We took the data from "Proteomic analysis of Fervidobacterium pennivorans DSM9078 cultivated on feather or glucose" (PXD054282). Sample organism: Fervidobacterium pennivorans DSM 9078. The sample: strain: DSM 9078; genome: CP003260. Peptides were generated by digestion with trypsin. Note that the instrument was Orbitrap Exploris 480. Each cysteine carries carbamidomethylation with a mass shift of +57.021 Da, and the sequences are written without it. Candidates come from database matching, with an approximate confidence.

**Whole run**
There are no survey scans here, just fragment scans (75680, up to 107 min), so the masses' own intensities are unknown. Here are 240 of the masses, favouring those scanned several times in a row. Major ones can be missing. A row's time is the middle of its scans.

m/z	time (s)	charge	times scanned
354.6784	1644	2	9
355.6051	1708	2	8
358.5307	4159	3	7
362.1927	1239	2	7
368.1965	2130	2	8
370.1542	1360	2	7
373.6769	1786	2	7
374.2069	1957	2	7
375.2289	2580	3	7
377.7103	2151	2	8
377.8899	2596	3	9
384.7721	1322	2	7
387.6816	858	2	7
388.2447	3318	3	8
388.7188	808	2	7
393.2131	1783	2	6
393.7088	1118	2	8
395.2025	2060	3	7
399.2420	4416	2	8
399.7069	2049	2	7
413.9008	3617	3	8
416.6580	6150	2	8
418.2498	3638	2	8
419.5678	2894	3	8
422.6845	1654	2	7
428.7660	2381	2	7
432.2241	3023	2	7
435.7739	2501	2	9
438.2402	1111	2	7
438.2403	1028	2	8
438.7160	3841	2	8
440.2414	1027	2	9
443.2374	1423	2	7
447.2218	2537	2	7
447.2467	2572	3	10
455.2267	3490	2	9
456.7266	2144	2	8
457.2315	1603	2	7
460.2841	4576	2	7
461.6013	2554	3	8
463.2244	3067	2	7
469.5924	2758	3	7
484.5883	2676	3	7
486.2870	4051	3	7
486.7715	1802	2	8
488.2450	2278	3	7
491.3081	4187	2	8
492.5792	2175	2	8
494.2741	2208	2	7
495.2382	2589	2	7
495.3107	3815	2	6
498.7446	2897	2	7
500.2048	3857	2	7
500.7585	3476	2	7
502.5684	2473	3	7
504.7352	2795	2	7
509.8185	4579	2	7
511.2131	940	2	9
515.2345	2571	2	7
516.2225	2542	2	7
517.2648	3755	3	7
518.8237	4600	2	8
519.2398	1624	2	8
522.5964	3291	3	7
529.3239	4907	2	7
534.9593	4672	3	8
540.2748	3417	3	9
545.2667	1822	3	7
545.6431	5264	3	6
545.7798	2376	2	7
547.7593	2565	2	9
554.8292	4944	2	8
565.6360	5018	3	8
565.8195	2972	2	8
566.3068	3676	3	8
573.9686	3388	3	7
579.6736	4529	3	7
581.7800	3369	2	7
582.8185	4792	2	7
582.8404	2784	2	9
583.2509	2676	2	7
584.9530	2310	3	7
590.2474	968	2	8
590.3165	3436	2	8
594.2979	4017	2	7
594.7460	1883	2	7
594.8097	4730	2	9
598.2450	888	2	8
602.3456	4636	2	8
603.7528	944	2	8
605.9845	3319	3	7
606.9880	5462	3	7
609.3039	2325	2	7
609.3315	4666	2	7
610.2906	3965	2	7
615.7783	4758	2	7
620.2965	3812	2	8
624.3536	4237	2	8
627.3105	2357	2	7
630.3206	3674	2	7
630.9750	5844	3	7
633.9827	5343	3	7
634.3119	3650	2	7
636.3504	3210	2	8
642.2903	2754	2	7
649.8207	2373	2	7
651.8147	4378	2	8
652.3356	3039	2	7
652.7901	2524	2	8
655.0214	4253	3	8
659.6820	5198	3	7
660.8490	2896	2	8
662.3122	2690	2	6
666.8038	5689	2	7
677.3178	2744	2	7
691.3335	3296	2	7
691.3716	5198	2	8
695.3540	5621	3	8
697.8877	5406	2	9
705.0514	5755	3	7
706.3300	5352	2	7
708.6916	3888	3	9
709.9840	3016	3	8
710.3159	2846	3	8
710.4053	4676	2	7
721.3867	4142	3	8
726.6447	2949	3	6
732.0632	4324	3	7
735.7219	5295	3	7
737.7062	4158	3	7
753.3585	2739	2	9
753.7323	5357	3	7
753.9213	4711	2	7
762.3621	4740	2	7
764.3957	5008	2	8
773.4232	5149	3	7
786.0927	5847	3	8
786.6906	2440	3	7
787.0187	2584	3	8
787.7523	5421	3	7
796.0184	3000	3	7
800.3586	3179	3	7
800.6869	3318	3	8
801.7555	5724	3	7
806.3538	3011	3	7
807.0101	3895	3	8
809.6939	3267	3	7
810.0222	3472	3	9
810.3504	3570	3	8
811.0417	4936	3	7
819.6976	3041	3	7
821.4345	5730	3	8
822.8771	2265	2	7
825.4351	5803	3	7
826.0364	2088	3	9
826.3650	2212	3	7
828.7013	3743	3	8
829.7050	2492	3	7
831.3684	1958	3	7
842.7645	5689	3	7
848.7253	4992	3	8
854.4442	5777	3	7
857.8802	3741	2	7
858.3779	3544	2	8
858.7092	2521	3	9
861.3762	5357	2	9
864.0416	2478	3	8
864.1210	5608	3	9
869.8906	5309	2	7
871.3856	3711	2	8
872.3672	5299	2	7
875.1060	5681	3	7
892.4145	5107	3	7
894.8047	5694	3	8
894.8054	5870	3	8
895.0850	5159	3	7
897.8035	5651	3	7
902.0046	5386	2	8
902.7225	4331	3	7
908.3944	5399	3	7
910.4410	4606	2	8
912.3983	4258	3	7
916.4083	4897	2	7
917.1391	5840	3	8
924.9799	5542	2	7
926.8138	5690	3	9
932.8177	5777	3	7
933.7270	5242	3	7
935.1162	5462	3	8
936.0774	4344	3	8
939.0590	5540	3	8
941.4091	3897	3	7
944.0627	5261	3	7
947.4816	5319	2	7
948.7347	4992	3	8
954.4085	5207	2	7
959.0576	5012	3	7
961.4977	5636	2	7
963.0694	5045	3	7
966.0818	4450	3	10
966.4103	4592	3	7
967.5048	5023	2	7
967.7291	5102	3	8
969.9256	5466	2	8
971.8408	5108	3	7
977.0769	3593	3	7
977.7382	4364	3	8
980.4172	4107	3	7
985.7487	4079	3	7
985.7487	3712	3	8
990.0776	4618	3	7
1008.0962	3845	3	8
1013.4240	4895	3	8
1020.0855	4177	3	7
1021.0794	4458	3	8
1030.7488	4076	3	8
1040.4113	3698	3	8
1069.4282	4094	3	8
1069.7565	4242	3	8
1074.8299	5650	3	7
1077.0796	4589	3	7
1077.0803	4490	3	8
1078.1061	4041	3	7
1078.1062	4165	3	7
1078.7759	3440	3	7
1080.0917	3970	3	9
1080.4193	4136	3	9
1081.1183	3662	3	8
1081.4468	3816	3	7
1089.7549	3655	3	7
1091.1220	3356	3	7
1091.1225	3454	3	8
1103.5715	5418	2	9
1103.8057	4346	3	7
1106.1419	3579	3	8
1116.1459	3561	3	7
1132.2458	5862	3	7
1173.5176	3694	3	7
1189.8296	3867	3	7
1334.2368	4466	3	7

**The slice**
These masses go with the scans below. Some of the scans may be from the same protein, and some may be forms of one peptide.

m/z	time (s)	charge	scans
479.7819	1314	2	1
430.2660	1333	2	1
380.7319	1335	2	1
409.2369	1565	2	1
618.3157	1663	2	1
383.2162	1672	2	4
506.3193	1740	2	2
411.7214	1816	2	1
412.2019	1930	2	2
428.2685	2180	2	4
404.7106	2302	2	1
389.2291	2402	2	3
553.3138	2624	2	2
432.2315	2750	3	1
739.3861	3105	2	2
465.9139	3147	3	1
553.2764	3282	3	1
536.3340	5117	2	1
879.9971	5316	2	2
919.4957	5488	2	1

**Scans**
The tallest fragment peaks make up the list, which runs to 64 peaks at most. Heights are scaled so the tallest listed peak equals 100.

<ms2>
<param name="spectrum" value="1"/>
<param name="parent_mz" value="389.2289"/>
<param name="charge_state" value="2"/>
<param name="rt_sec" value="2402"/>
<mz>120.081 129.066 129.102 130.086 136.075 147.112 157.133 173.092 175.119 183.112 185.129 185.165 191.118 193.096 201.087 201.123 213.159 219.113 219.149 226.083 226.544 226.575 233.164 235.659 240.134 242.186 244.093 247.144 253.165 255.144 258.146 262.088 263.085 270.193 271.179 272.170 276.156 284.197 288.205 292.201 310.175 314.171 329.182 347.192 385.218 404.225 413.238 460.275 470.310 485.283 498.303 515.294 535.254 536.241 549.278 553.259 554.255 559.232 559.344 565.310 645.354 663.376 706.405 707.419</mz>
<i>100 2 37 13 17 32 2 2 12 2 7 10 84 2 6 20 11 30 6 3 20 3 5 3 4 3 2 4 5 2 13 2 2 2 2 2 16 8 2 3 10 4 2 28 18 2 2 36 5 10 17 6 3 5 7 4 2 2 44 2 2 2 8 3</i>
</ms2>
Best hit: AFVLAEK [very high, 99%]
Protein: 2-oxoacid:ferredoxin oxidoreductase, gamma subunit (Ferpe_1136, H9UCJ4)
Fragment assignments: 120.081 (immonium F); 129.102 (y1-H2O); 130.086 (y1-NH3); 147.112 (y1); 157.133 (LA-CO internal); 173.092 (AE-CO internal); 185.129 (LA internal); 185.165 (VL-CO internal); 191.118 (a2); 201.087 (AE internal); 213.159 (VL internal); 219.113 (b2); 219.149 (FV-CO internal); 247.144 (FV internal); 258.146 (y2-H2O); 276.156 (y2); 284.197 (VLA internal); 314.171 (LAE internal); 329.182 (y3-H2O); 347.192 (y3); 413.238 (VLAE internal); 460.275 (y4); 559.344 (y5); 706.405 (y6)

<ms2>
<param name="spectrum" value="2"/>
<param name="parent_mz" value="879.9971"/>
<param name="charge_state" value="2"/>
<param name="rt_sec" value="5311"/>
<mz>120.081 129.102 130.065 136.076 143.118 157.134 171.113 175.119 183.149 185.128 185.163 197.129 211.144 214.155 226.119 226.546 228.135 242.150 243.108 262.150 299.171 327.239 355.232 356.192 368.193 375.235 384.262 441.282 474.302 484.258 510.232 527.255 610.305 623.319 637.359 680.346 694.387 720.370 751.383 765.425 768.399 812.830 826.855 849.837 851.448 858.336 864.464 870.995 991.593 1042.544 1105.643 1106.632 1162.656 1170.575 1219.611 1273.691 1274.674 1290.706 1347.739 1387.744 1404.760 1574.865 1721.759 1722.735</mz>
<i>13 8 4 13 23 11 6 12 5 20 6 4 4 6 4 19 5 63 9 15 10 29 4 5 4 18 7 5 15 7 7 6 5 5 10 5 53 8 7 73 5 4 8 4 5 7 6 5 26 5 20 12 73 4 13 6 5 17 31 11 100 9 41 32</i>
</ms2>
Best hit: IAGIGGQGNLLAGYVLSR [very high, 99%]
Protein: 2-oxoacid:ferredoxin oxidoreductase, gamma subunit (Ferpe_1136, H9UCJ4)
Fragment assignments: 136.076 (immonium Y); 143.118 (GI-CO internal); 157.134 (a2); 171.113 (GI internal); 175.119 (y1); 185.128 (b2); 214.155 (a3); 228.135 (NL internal); 242.150 (b3); 243.108 (GGQ internal); 262.150 (y2); 299.171 (AGIG internal); 327.239 (a4); 355.232 (b4); 356.192 (IGGQ internal); 375.235 (y3); 474.302 (y4); 694.387 (y6); 765.425 (y7); 768.399 (b9); 864.464 (b10-NH3); 870.995 (precursor-H2O²⁺); 991.593 (y9); 1105.643 (y10); 1162.656 (y11); 1273.691 (y12-NH3); 1290.706 (y12); 1347.739 (y13); 1387.744 (y14-NH3); 1404.760 (y14); 1574.865 (y16)

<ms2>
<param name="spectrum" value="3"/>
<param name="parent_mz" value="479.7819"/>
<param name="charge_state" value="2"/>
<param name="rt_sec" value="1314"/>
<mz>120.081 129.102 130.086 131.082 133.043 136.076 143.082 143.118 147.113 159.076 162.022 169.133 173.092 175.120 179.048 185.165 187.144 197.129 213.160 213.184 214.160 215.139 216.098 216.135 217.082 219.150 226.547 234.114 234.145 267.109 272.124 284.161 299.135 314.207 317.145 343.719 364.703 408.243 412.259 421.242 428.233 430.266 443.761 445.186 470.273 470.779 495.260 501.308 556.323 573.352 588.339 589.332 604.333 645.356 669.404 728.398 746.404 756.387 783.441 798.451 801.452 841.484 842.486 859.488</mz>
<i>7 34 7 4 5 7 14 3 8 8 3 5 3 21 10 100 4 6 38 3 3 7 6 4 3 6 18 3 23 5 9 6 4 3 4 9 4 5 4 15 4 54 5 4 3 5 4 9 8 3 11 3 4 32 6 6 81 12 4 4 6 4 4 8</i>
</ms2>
Best hit: VLTGSAPVSK [very high, 99%]
Protein: Transcriptional regulator (Ferpe_0153, H9U9W3)
Fragment assignments: 129.102 (y1-H2O); 130.086 (y1-NH3); 131.082 (TG-CO internal); 147.113 (y1); 159.076 (TG internal); 169.133 (PV-CO internal); 185.165 (a2); 187.144 (LT-CO internal); 197.129 (PV internal); 213.160 (b2); 215.139 (LT internal); 216.098 (GSA internal); 216.135 (y2-H2O); 234.145 (y2); 284.161 (PVS internal); 314.207 (b3); 317.145 (TGSA internal); 364.703 (y8-H2O²⁺); 412.259 (y4-H2O); 421.242 (y9-H2O²⁺); 430.266 (y4); 470.779 (precursor-H2O²⁺); 501.308 (y5); 588.339 (y6); 645.356 (y7); 728.398 (y8-H2O); 746.404 (y8); 841.484 (y9-H2O); 842.486 (y9-H2O 13C); 859.488 (y9)

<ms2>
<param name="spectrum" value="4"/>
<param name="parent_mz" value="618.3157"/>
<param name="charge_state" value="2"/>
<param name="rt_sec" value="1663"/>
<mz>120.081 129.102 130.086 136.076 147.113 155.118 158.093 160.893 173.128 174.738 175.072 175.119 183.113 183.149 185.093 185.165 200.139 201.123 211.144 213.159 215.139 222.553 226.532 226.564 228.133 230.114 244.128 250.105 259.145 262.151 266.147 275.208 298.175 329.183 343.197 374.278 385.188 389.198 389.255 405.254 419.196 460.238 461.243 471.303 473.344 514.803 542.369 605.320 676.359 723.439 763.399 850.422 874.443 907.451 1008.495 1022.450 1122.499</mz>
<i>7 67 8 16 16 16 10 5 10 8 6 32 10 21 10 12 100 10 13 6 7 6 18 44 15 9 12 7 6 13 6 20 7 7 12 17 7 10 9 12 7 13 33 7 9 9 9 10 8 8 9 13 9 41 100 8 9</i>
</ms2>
Best hit: NITGSSATLESR [very high, 99%]
Protein: Uncharacterized protein (Ferpe_1786, H9UE96)
Fragment assignments: 158.093 (y1-NH3); 175.119 (y1); 200.139 (a2); 228.133 (b2); 262.151 (y2); 329.183 (b3); 605.320 (y5); 676.359 (y6); 763.399 (y7); 850.422 (y8); 907.451 (y9); 1008.495 (y10)

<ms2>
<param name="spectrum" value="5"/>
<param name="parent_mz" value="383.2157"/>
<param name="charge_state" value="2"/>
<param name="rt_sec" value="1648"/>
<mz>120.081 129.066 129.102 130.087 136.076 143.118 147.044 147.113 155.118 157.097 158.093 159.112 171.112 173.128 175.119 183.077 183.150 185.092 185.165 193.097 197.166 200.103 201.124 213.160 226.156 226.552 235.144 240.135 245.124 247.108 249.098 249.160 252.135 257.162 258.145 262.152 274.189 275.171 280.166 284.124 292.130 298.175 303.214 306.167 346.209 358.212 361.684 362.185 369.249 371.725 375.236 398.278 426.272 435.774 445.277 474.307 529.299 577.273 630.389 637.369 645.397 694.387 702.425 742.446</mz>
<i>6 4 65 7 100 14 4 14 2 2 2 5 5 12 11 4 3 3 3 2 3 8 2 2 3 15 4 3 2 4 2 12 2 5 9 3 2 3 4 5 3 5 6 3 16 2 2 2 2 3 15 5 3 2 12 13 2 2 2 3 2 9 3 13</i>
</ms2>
Against scan 2, this peptide measures about 993.56 Da lighter. Shared peaks include that scan's y1, y2, y3, y4 and y6.
Best hit: AGYVLSR [very high, 99%]
Protein: 2-oxoacid:ferredoxin oxidoreductase, gamma subunit (Ferpe_1136, H9UCJ4)
Fragment assignments: 129.066 (b2); 136.076 (immonium Y); 158.093 (y1-NH3); 175.119 (y1); 245.124 (y2-NH3); 262.152 (y2); 292.130 (b3); 358.212 (y3-NH3); 375.236 (y3); 474.307 (y4); 637.369 (y5); 694.387 (y6)

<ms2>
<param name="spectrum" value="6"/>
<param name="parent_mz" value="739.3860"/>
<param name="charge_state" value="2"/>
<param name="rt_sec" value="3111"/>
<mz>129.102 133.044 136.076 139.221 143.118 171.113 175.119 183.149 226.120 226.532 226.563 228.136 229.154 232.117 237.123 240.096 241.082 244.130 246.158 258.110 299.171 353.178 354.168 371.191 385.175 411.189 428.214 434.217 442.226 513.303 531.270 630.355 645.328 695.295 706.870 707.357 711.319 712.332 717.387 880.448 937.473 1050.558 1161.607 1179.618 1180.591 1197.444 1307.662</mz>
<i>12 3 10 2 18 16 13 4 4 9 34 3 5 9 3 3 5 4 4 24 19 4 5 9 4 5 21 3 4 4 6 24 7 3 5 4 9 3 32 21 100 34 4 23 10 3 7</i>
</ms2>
Best hit: AVQELGYSPSSIAR [very high, 99%]
Protein: Transcriptional regulator (Ferpe_0153, H9U9W3)
Fragment assignments: 136.076 (immonium Y); 143.118 (a2); 171.113 (b2); 175.119 (y1); 228.136 (VQ internal); 240.096 (QE-H2O internal); 246.158 (y2); 258.110 (QE internal); 299.171 (b3); 371.191 (QEL internal); 411.189 (b4-NH3); 428.214 (b4); 630.355 (y6); 645.328 (y12-H2O²⁺); 717.387 (y7); 880.448 (y8); 937.473 (y9); 1050.558 (y10); 1161.607 (y11-H2O); 1179.618 (y11); 1307.662 (y12)

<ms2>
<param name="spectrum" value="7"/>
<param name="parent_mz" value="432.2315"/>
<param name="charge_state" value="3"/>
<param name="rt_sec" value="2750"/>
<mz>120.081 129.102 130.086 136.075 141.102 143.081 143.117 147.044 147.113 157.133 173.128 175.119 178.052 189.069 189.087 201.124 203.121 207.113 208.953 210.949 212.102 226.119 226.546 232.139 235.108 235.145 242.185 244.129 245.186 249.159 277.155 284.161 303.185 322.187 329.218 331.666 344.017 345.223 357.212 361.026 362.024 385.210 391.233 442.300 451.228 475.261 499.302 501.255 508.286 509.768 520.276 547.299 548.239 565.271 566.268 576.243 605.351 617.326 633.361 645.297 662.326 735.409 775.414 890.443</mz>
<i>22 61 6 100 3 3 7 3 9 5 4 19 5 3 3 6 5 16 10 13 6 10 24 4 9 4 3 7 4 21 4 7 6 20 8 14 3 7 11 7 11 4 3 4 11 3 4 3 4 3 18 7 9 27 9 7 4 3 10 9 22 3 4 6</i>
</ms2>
Best hit: YIKDIPNEFR [very high, 99%]
Protein: 2-oxoacid:ferredoxin oxidoreductase, gamma subunit (Ferpe_1136, H9UCJ4)
Fragment assignments: 120.081 (immonium F); 136.075 (immonium Y); 175.119 (y1); 212.102 (PN internal); 226.119 (y3²⁺); 242.185 (IK internal); 244.129 (KD internal); 249.159 (a2); 277.155 (b2); 322.187 (y2); 331.666 (y5²⁺); 357.212 (IKD internal); 451.228 (y3); 501.255 (y8-NH3²⁺); 509.768 (y8²⁺); 520.276 (b4); 565.271 (y4); 633.361 (b5); 645.297 (y5-NH3); 662.326 (y5); 775.414 (y6); 890.443 (y7)

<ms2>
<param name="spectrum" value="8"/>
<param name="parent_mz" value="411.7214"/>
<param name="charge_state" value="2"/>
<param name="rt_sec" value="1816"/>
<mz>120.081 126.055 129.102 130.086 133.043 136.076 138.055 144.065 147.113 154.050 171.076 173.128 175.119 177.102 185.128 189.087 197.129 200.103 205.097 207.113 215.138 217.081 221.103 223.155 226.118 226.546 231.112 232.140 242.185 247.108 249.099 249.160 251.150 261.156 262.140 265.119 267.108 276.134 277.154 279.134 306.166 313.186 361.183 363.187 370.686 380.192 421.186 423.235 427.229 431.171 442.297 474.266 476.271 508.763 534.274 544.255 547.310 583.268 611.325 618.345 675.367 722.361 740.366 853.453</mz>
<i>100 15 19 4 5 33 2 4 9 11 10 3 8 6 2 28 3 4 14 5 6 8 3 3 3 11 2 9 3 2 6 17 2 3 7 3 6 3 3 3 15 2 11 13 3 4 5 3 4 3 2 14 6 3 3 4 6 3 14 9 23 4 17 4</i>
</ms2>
Best hit: FGAALTDK [very high, 99%]
Protein: 2-oxoacid:ferredoxin oxidoreductase, gamma subunit (Ferpe_1136, H9UCJ4)
Fragment assignments: 120.081 (immonium F); 129.102 (y1-H2O); 130.086 (y1-NH3); 147.113 (y1); 177.102 (a2); 200.103 (GAA internal); 205.097 (b2); 262.140 (y2); 276.134 (b3); 313.186 (GAAL internal); 363.187 (y3); 476.271 (y4); 547.310 (y5); 618.345 (y6); 675.367 (y7)
Looks chimeric with: SEYIEHIEGR (3+), giving 175.119 (y1); 217.081 (b2); 232.140 (y2); 361.183 (y3); 474.266 (y4); 611.325 (y5); 740.366 (y6); 853.453 (y7)

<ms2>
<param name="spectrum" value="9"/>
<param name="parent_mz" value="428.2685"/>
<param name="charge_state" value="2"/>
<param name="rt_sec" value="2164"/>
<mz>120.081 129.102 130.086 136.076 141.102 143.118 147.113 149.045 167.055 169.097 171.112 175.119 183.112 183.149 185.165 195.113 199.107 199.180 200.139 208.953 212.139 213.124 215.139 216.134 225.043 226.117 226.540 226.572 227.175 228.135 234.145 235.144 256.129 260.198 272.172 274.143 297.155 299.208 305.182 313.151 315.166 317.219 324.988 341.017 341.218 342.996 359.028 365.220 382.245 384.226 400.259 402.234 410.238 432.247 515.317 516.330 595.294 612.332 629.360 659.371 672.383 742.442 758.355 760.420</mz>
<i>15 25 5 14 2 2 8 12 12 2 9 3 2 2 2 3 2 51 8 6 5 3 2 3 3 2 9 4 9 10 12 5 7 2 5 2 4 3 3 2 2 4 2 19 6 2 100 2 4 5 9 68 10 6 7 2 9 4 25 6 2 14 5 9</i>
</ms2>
Best hit: IINIPASK [very high, 99%]
Protein: 2-oxoacid:ferredoxin oxidoreductase, gamma subunit (Ferpe_1136, H9UCJ4)
Fragment assignments: 129.102 (y1-H2O); 130.086 (y1-NH3); 147.113 (y1); 199.180 (a2); 216.134 (y2-H2O); 227.175 (b2); 234.145 (y2); 256.129 (PAS internal); 305.182 (y3); 341.218 (b3); 384.226 (y4-H2O); 402.234 (y4); 515.317 (y5); 612.332 (y6-NH3); 629.360 (y6); 742.442 (y7)

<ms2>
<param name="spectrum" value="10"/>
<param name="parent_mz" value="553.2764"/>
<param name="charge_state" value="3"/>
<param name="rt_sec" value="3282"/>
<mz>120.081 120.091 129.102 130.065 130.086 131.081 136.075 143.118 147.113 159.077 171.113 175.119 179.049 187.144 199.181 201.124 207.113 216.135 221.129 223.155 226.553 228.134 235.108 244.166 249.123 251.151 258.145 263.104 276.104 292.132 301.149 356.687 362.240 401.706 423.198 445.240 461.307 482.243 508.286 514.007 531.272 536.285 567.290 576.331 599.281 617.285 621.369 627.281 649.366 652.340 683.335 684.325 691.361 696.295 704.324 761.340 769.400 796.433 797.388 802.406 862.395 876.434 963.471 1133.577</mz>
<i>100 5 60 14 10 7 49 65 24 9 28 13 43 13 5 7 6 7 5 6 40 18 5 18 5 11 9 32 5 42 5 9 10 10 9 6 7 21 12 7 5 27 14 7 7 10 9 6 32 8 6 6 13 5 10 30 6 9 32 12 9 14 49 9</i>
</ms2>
Best hit: HIDGLLFTGSGDSNPK [very high, 99%]
Protein: Transcriptional regulator (Ferpe_0153, H9U9W3)
Fragment assignments: 120.081 (immonium F); 129.102 (y1-H2O); 130.086 (y1-NH3); 147.113 (y1); 223.155 (a2); 244.166 (y2); 251.151 (b2); 423.198 (b4); 445.240 (y4); 508.286 (a5); 536.285 (b5); 599.281 (y6-H2O); 617.285 (y6); 621.369 (a6); 649.366 (b6); 704.324 (y7); 761.340 (y8); 796.433 (b7); 862.395 (y9)

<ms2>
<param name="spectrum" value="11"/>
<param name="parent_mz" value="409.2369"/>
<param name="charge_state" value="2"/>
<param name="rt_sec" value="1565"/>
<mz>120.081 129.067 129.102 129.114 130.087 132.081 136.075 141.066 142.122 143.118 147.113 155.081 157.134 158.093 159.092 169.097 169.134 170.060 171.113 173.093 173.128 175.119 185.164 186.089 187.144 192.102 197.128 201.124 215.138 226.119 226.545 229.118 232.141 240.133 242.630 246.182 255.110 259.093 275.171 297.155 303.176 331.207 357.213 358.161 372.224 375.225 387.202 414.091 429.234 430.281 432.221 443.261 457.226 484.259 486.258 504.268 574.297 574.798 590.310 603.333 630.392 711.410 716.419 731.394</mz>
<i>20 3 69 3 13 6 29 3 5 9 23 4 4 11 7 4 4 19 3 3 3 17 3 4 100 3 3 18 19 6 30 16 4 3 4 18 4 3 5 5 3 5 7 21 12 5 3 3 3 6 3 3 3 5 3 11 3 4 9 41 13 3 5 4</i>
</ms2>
Best hit: LTVEEVK [high, 85%]
Protein: UDP-glucose 4-epimerase (JM64_01705, A0A172T5D3)
Fragment assignments: 129.102 (y1-H2O); 130.087 (y1-NH3); 147.113 (y1); 187.144 (a2); 197.128 (b2-H2O); 215.138 (b2); 246.182 (y2); 357.213 (y3-H2O); 358.161 (VEE internal); 375.225 (y3); 457.226 (VEEV internal); 486.258 (y4-H2O); 504.268 (y4); 603.333 (y5)

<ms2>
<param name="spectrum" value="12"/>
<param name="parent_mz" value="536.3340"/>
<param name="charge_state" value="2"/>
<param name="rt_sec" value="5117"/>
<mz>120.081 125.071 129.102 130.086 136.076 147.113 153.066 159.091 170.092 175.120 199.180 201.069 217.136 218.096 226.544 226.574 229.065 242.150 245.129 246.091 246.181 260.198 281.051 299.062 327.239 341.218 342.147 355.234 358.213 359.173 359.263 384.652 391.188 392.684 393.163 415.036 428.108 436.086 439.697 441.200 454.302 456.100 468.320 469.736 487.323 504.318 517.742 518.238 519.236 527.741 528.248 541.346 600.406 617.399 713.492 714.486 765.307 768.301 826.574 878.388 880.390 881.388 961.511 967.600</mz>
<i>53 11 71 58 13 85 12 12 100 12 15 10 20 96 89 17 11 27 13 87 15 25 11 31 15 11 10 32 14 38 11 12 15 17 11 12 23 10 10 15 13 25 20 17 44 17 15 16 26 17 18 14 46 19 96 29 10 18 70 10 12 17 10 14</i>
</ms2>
Best hit: NMILLGALVK [very high, 99%]
Protein: 2-oxoacid:ferredoxin oxidoreductase, gamma subunit (Ferpe_1136, H9UCJ4)
Fragment assignments: 129.102 (y1-H2O); 130.086 (y1-NH3); 147.113 (y1); 218.096 (a2); 229.065 (b2-NH3); 242.150 (LGA internal); 246.091 (b2); 246.181 (y2); 341.218 (GALV internal); 342.147 (b3-NH3); 355.234 (LLGA internal); 358.213 (MIL internal); 359.173 (b3); 359.263 (y3); 487.323 (y5); 600.406 (y6); 713.492 (y7); 826.574 (y8)

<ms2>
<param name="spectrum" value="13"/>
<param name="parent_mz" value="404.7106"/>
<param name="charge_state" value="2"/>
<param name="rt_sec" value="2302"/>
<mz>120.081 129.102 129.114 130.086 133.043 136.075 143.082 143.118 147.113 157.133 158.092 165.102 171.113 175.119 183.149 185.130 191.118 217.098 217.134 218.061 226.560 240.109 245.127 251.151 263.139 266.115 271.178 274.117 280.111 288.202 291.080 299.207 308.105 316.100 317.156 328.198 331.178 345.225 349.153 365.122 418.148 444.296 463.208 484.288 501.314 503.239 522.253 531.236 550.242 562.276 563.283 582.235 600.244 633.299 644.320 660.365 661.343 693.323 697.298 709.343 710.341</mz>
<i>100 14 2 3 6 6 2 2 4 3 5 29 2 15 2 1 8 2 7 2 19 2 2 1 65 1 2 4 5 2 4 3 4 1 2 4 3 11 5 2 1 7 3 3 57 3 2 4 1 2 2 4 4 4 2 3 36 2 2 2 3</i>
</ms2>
Best hit: FCGVGLR [very high, 99%]
Protein: Uncharacterized protein (Ferpe_1786, H9UE96)
Fragment assignments: 120.081 (immonium F); 129.114 (immonium R); 133.043 (immonium C(cam)); 143.118 (GL-CO internal); 158.092 (y1-NH3); 171.113 (GL internal); 175.119 (y1); 218.061 (CG internal); 271.178 (y2-NH3); 280.111 (a2); 288.202 (y2); 308.105 (b2); 328.198 (y3-NH3); 331.178 (y6²⁺); 345.225 (y3); 365.122 (b3); 444.296 (y4); 484.288 (y5-NH3); 501.314 (y5); 644.320 (y6-NH3); 661.343 (y6)

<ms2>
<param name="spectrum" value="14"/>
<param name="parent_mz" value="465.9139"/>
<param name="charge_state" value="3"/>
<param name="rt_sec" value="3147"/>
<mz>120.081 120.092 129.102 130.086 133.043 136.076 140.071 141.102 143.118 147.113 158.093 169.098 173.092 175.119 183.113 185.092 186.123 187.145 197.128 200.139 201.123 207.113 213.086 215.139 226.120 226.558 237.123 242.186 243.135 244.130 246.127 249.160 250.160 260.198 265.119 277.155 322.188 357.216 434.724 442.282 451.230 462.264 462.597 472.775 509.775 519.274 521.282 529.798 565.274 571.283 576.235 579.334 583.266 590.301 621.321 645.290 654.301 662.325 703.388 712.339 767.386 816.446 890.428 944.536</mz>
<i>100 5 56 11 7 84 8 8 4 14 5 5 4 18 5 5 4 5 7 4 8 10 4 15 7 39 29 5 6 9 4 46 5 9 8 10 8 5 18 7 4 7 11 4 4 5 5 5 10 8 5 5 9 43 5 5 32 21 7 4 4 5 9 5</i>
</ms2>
Relative to scan 7, this peptide measures about 101.05 Da heavier. The peaks in common include that scan's y1, y2, y3, y3²⁺, y4, y5, y7 and y8²⁺. Moved by the same mass: scan 7's b4 to 621.321 (b5 here).
Best hit: TYIKDIPNEFR [very high, 99%]
Protein: 2-oxoacid:ferredoxin oxidoreductase, gamma subunit (Ferpe_1136, H9UCJ4)
Fragment assignments: 120.081 (immonium F); 136.076 (immonium Y); 158.093 (y1-NH3); 175.119 (y1); 226.120 (y3²⁺); 237.123 (a2); 265.119 (b2); 322.188 (y2); 357.216 (IKD internal); 451.230 (y3); 509.775 (y8²⁺); 565.274 (y4); 621.321 (b5); 645.290 (y5-NH3); 662.325 (y5); 890.428 (y7)

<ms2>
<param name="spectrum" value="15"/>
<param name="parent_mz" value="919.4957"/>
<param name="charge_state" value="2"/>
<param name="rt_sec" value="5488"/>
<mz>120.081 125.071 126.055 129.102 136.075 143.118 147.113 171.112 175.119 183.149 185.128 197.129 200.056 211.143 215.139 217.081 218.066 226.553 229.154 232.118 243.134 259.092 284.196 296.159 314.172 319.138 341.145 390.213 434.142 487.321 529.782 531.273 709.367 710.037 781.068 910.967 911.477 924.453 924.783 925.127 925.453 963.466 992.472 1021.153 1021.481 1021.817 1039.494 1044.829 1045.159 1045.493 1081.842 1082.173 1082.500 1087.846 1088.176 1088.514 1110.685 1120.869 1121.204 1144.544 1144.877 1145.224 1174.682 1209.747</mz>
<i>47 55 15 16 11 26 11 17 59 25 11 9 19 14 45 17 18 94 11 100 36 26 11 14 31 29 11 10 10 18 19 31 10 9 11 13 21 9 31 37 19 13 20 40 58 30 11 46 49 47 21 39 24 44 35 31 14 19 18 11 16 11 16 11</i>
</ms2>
Best hit: FGNVM[+15.9949]VSNM[+15.9949]ILLGALVK [high, 90%]
Protein: 2-oxoacid:ferredoxin oxidoreductase, gamma subunit (Ferpe_1136, H9UCJ4)
Fragment assignments: 120.081 (immonium F); 129.102 (y1-H2O); 147.113 (y1); 229.154 (y2-NH3); 319.138 (b3); 487.321 (y5); 1110.685 (y11-CH4SO); 1174.682 (y11)

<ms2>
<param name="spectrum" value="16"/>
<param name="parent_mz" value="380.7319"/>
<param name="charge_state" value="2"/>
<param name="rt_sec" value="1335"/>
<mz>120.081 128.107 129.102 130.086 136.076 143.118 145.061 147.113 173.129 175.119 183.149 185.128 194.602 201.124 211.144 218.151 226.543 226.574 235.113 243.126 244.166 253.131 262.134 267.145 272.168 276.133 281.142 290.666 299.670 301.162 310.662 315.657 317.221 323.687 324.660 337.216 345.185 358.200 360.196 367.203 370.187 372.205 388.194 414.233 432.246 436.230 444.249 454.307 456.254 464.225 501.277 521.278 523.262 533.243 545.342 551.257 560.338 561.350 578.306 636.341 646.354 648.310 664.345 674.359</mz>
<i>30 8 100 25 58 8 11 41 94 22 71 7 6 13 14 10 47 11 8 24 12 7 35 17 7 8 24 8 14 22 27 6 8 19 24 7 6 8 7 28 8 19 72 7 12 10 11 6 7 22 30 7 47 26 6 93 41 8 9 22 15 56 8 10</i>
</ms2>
Best hit: SIKDVAK [very high, 99%]
Protein: Transcriptional regulator (Ferpe_0153, H9U9W3)
Fragment assignments: 129.102 (y1-H2O); 130.086 (y1-NH3); 147.113 (y1); 173.129 (a2); 201.124 (b2); 218.151 (y2); 317.221 (y3); 337.216 (y6²⁺); 414.233 (y4-H2O); 432.246 (y4); 444.249 (b4); 560.338 (y5)

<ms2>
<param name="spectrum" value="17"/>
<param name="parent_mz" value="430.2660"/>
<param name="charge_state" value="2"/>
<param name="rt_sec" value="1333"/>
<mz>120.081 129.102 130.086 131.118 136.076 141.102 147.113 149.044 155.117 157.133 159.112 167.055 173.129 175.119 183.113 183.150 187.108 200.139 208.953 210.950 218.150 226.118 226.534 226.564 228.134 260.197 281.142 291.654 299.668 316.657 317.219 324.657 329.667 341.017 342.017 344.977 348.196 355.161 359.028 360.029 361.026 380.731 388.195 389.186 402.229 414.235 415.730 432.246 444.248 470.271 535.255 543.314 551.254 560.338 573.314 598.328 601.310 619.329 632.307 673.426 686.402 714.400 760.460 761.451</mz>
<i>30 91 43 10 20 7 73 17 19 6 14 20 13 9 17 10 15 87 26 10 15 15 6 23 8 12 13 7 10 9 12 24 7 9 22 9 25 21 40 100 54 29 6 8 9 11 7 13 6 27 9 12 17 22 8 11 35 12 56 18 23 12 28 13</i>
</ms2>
Relative to scan 16, this peptide measures about 99.07 Da heavier. Recurring here: scan 16's y1, y2, y3, y4 and y5. Moved by the same mass: scan 16's b4 to 543.314 (b5 here).
Best hit: VSIKDVAK [very high, 99%]
Protein: Transcriptional regulator (Ferpe_0153, H9U9W3)
Fragment assignments: 129.102 (y1-H2O); 130.086 (y1-NH3); 147.113 (y1); 159.112 (a2); 187.108 (b2); 200.139 (y2-H2O); 218.150 (y2); 317.219 (y3); 380.731 (y7²⁺); 414.235 (y4-H2O); 432.246 (y4); 444.248 (SIKD internal); 543.314 (b5); 560.338 (y5); 673.426 (y6); 760.460 (y7)

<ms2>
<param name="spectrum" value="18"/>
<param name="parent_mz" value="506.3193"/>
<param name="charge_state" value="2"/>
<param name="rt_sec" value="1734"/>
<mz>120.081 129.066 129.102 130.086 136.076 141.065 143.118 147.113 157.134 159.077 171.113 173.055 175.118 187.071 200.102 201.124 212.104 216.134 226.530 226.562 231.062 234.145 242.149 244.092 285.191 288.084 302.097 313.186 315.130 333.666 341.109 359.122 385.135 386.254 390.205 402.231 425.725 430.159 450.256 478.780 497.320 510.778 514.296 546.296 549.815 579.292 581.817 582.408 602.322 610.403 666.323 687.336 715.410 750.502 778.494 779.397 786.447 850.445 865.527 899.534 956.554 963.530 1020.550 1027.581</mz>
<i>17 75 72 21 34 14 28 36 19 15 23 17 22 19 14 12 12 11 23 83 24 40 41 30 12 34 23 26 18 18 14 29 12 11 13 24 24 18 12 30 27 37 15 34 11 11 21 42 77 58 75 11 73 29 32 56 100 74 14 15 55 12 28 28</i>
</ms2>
Relative to scan 9, this peptide measures about 156.10 Da heavier. Recurring here: scan 9's y1, y2 and y4. Moved by the same mass: scan 9's b3 to 497.320 (b4 here).
Best hit: RIINIPASK [high, 90%]
Protein: 2-oxoacid:ferredoxin oxidoreductase, gamma subunit (Ferpe_1136, H9UCJ4)
Fragment assignments: 129.102 (y1-H2O); 130.086 (y1-NH3); 147.113 (y1); 216.134 (y2-H2O); 234.145 (y2); 402.231 (y4); 497.320 (b4); 582.408 (a5); 610.403 (b5); 750.502 (a7); 778.494 (b7); 865.527 (b8)

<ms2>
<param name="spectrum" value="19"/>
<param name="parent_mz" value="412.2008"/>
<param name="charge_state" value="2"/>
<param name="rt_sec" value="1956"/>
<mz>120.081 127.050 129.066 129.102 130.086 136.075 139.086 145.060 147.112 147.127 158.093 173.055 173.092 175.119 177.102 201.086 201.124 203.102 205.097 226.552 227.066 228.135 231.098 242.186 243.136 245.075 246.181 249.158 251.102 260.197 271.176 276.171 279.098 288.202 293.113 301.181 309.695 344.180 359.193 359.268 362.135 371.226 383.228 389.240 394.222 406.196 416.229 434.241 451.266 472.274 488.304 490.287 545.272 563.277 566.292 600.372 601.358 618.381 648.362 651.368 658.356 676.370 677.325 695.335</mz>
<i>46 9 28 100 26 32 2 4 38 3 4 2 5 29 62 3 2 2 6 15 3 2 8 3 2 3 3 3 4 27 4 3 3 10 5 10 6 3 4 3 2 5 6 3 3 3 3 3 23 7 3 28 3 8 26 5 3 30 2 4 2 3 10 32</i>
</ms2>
Best hit: GAEDYLR [very high, 99%]
Protein: Transcriptional regulator (Ferpe_0153, H9U9W3)
Fragment assignments: 129.066 (b2); 136.075 (immonium Y); 158.093 (y1-NH3); 175.119 (y1); 271.176 (y2-NH3); 288.202 (y2); 434.241 (y3-NH3); 451.266 (y3); 566.292 (y4); 677.325 (y5-H2O); 695.335 (y5)

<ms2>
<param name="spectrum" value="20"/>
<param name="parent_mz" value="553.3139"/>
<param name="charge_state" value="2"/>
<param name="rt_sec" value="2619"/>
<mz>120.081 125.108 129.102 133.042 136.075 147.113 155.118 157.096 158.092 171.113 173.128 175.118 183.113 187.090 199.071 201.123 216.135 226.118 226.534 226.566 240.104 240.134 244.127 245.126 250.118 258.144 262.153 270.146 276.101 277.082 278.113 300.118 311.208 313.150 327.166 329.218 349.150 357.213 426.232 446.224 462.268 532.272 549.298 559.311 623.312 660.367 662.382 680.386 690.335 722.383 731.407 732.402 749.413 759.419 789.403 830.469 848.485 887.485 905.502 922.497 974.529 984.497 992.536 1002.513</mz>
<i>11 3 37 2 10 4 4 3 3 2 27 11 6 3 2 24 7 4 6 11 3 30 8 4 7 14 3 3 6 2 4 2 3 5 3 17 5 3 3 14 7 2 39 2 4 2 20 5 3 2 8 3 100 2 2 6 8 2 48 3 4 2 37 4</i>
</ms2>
Best hit: LSGVSISTVSR [very high, 99%]
Protein: Transcriptional regulator (Ferpe_0153, H9U9W3)
Fragment assignments: 129.102 (GV-CO internal); 157.096 (GV internal); 158.092 (y1-NH3); 173.128 (a2); 175.118 (y1); 183.113 (b2-H2O); 201.123 (b2); 226.118 (SGV-H2O internal); 240.134 (b3-H2O); 244.127 (SGV internal); 245.126 (y2-NH3); 258.144 (b3); 262.153 (y2); 329.218 (a4); 357.213 (b4); 426.232 (b5-H2O); 462.268 (y4); 532.272 (y5-NH3); 549.298 (y5); 662.382 (y6); 731.407 (y7-H2O); 749.413 (y7); 830.469 (y8-H2O); 848.485 (y8); 887.485 (y9-H2O); 905.502 (y9); 974.529 (y10-H2O); 992.536 (y10)

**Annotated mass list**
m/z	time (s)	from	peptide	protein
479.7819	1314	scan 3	VLTGSAPVSK	Transcriptional regulator (H9U9W3)
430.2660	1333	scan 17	VSIKDVAK	Transcriptional regulator (H9U9W3)
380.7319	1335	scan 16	SIKDVAK	Transcriptional regulator (H9U9W3)
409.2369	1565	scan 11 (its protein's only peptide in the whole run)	LTVEEVK	UDP-glucose 4-epimerase (A0A172T5D3) (rests on one peptide)
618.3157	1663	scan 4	NITGSSATLESR	Uncharacterized protein (H9UE96)
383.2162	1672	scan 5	AGYVLSR	2-oxoacid:ferredoxin oxidoreductase, gamma subunit (H9UCJ4)
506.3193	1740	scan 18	RIINIPASK	2-oxoacid:ferredoxin oxidoreductase, gamma subunit (H9UCJ4)
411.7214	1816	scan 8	FGAALTDK	2-oxoacid:ferredoxin oxidoreductase, gamma subunit (H9UCJ4)
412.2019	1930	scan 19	GAEDYLR	Transcriptional regulator (H9U9W3)
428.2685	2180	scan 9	IINIPASK	2-oxoacid:ferredoxin oxidoreductase, gamma subunit (H9UCJ4)
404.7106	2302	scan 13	FCGVGLR	Uncharacterized protein (H9UE96)
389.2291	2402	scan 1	AFVLAEK	2-oxoacid:ferredoxin oxidoreductase, gamma subunit (H9UCJ4)
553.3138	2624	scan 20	LSGVSISTVSR	Transcriptional regulator (H9U9W3)
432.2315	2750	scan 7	YIKDIPNEFR	2-oxoacid:ferredoxin oxidoreductase, gamma subunit (H9UCJ4)
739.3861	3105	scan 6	AVQELGYSPSSIAR	Transcriptional regulator (H9U9W3)
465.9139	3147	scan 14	TYIKDIPNEFR	2-oxoacid:ferredoxin oxidoreductase, gamma subunit (H9UCJ4)
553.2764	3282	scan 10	HIDGLLFTGSGDSNPK	Transcriptional regulator (H9U9W3)
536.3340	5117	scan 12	NMILLGALVK	2-oxoacid:ferredoxin oxidoreductase, gamma subunit (H9UCJ4)
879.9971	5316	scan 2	IAGIGGQGNLLAGYVLSR	2-oxoacid:ferredoxin oxidoreductase, gamma subunit (H9UCJ4)
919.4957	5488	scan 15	FGNVM[+15.9949]VSNM[+15.9949]ILLGALVK	2-oxoacid:ferredoxin oxidoreductase, gamma subunit (H9UCJ4)

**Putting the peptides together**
- Scans 1, 2, 5, 7, 8, 9, 12, 14, 15 and 18: 10 peptides of 2-oxoacid:ferredoxin oxidoreductase, gamma subunit (Ferpe_1136, H9UCJ4). These scans cover residues 9-33, 97-107, 112-120, 126-142 and 174-181 of its 198 residues.
- Scans 3, 6, 10, 16, 17, 19 and 20: 7 peptides of Transcriptional regulator (Ferpe_0153, H9U9W3). These scans cover residues 4-32, 41-54, 82-88 and 117-132 of its 332 residues.
- Scans 4 and 13: 2 peptides of Uncharacterized protein (Ferpe_1786, H9UE96). These scans cover residues 67-73 and 119-130 of its 288 residues.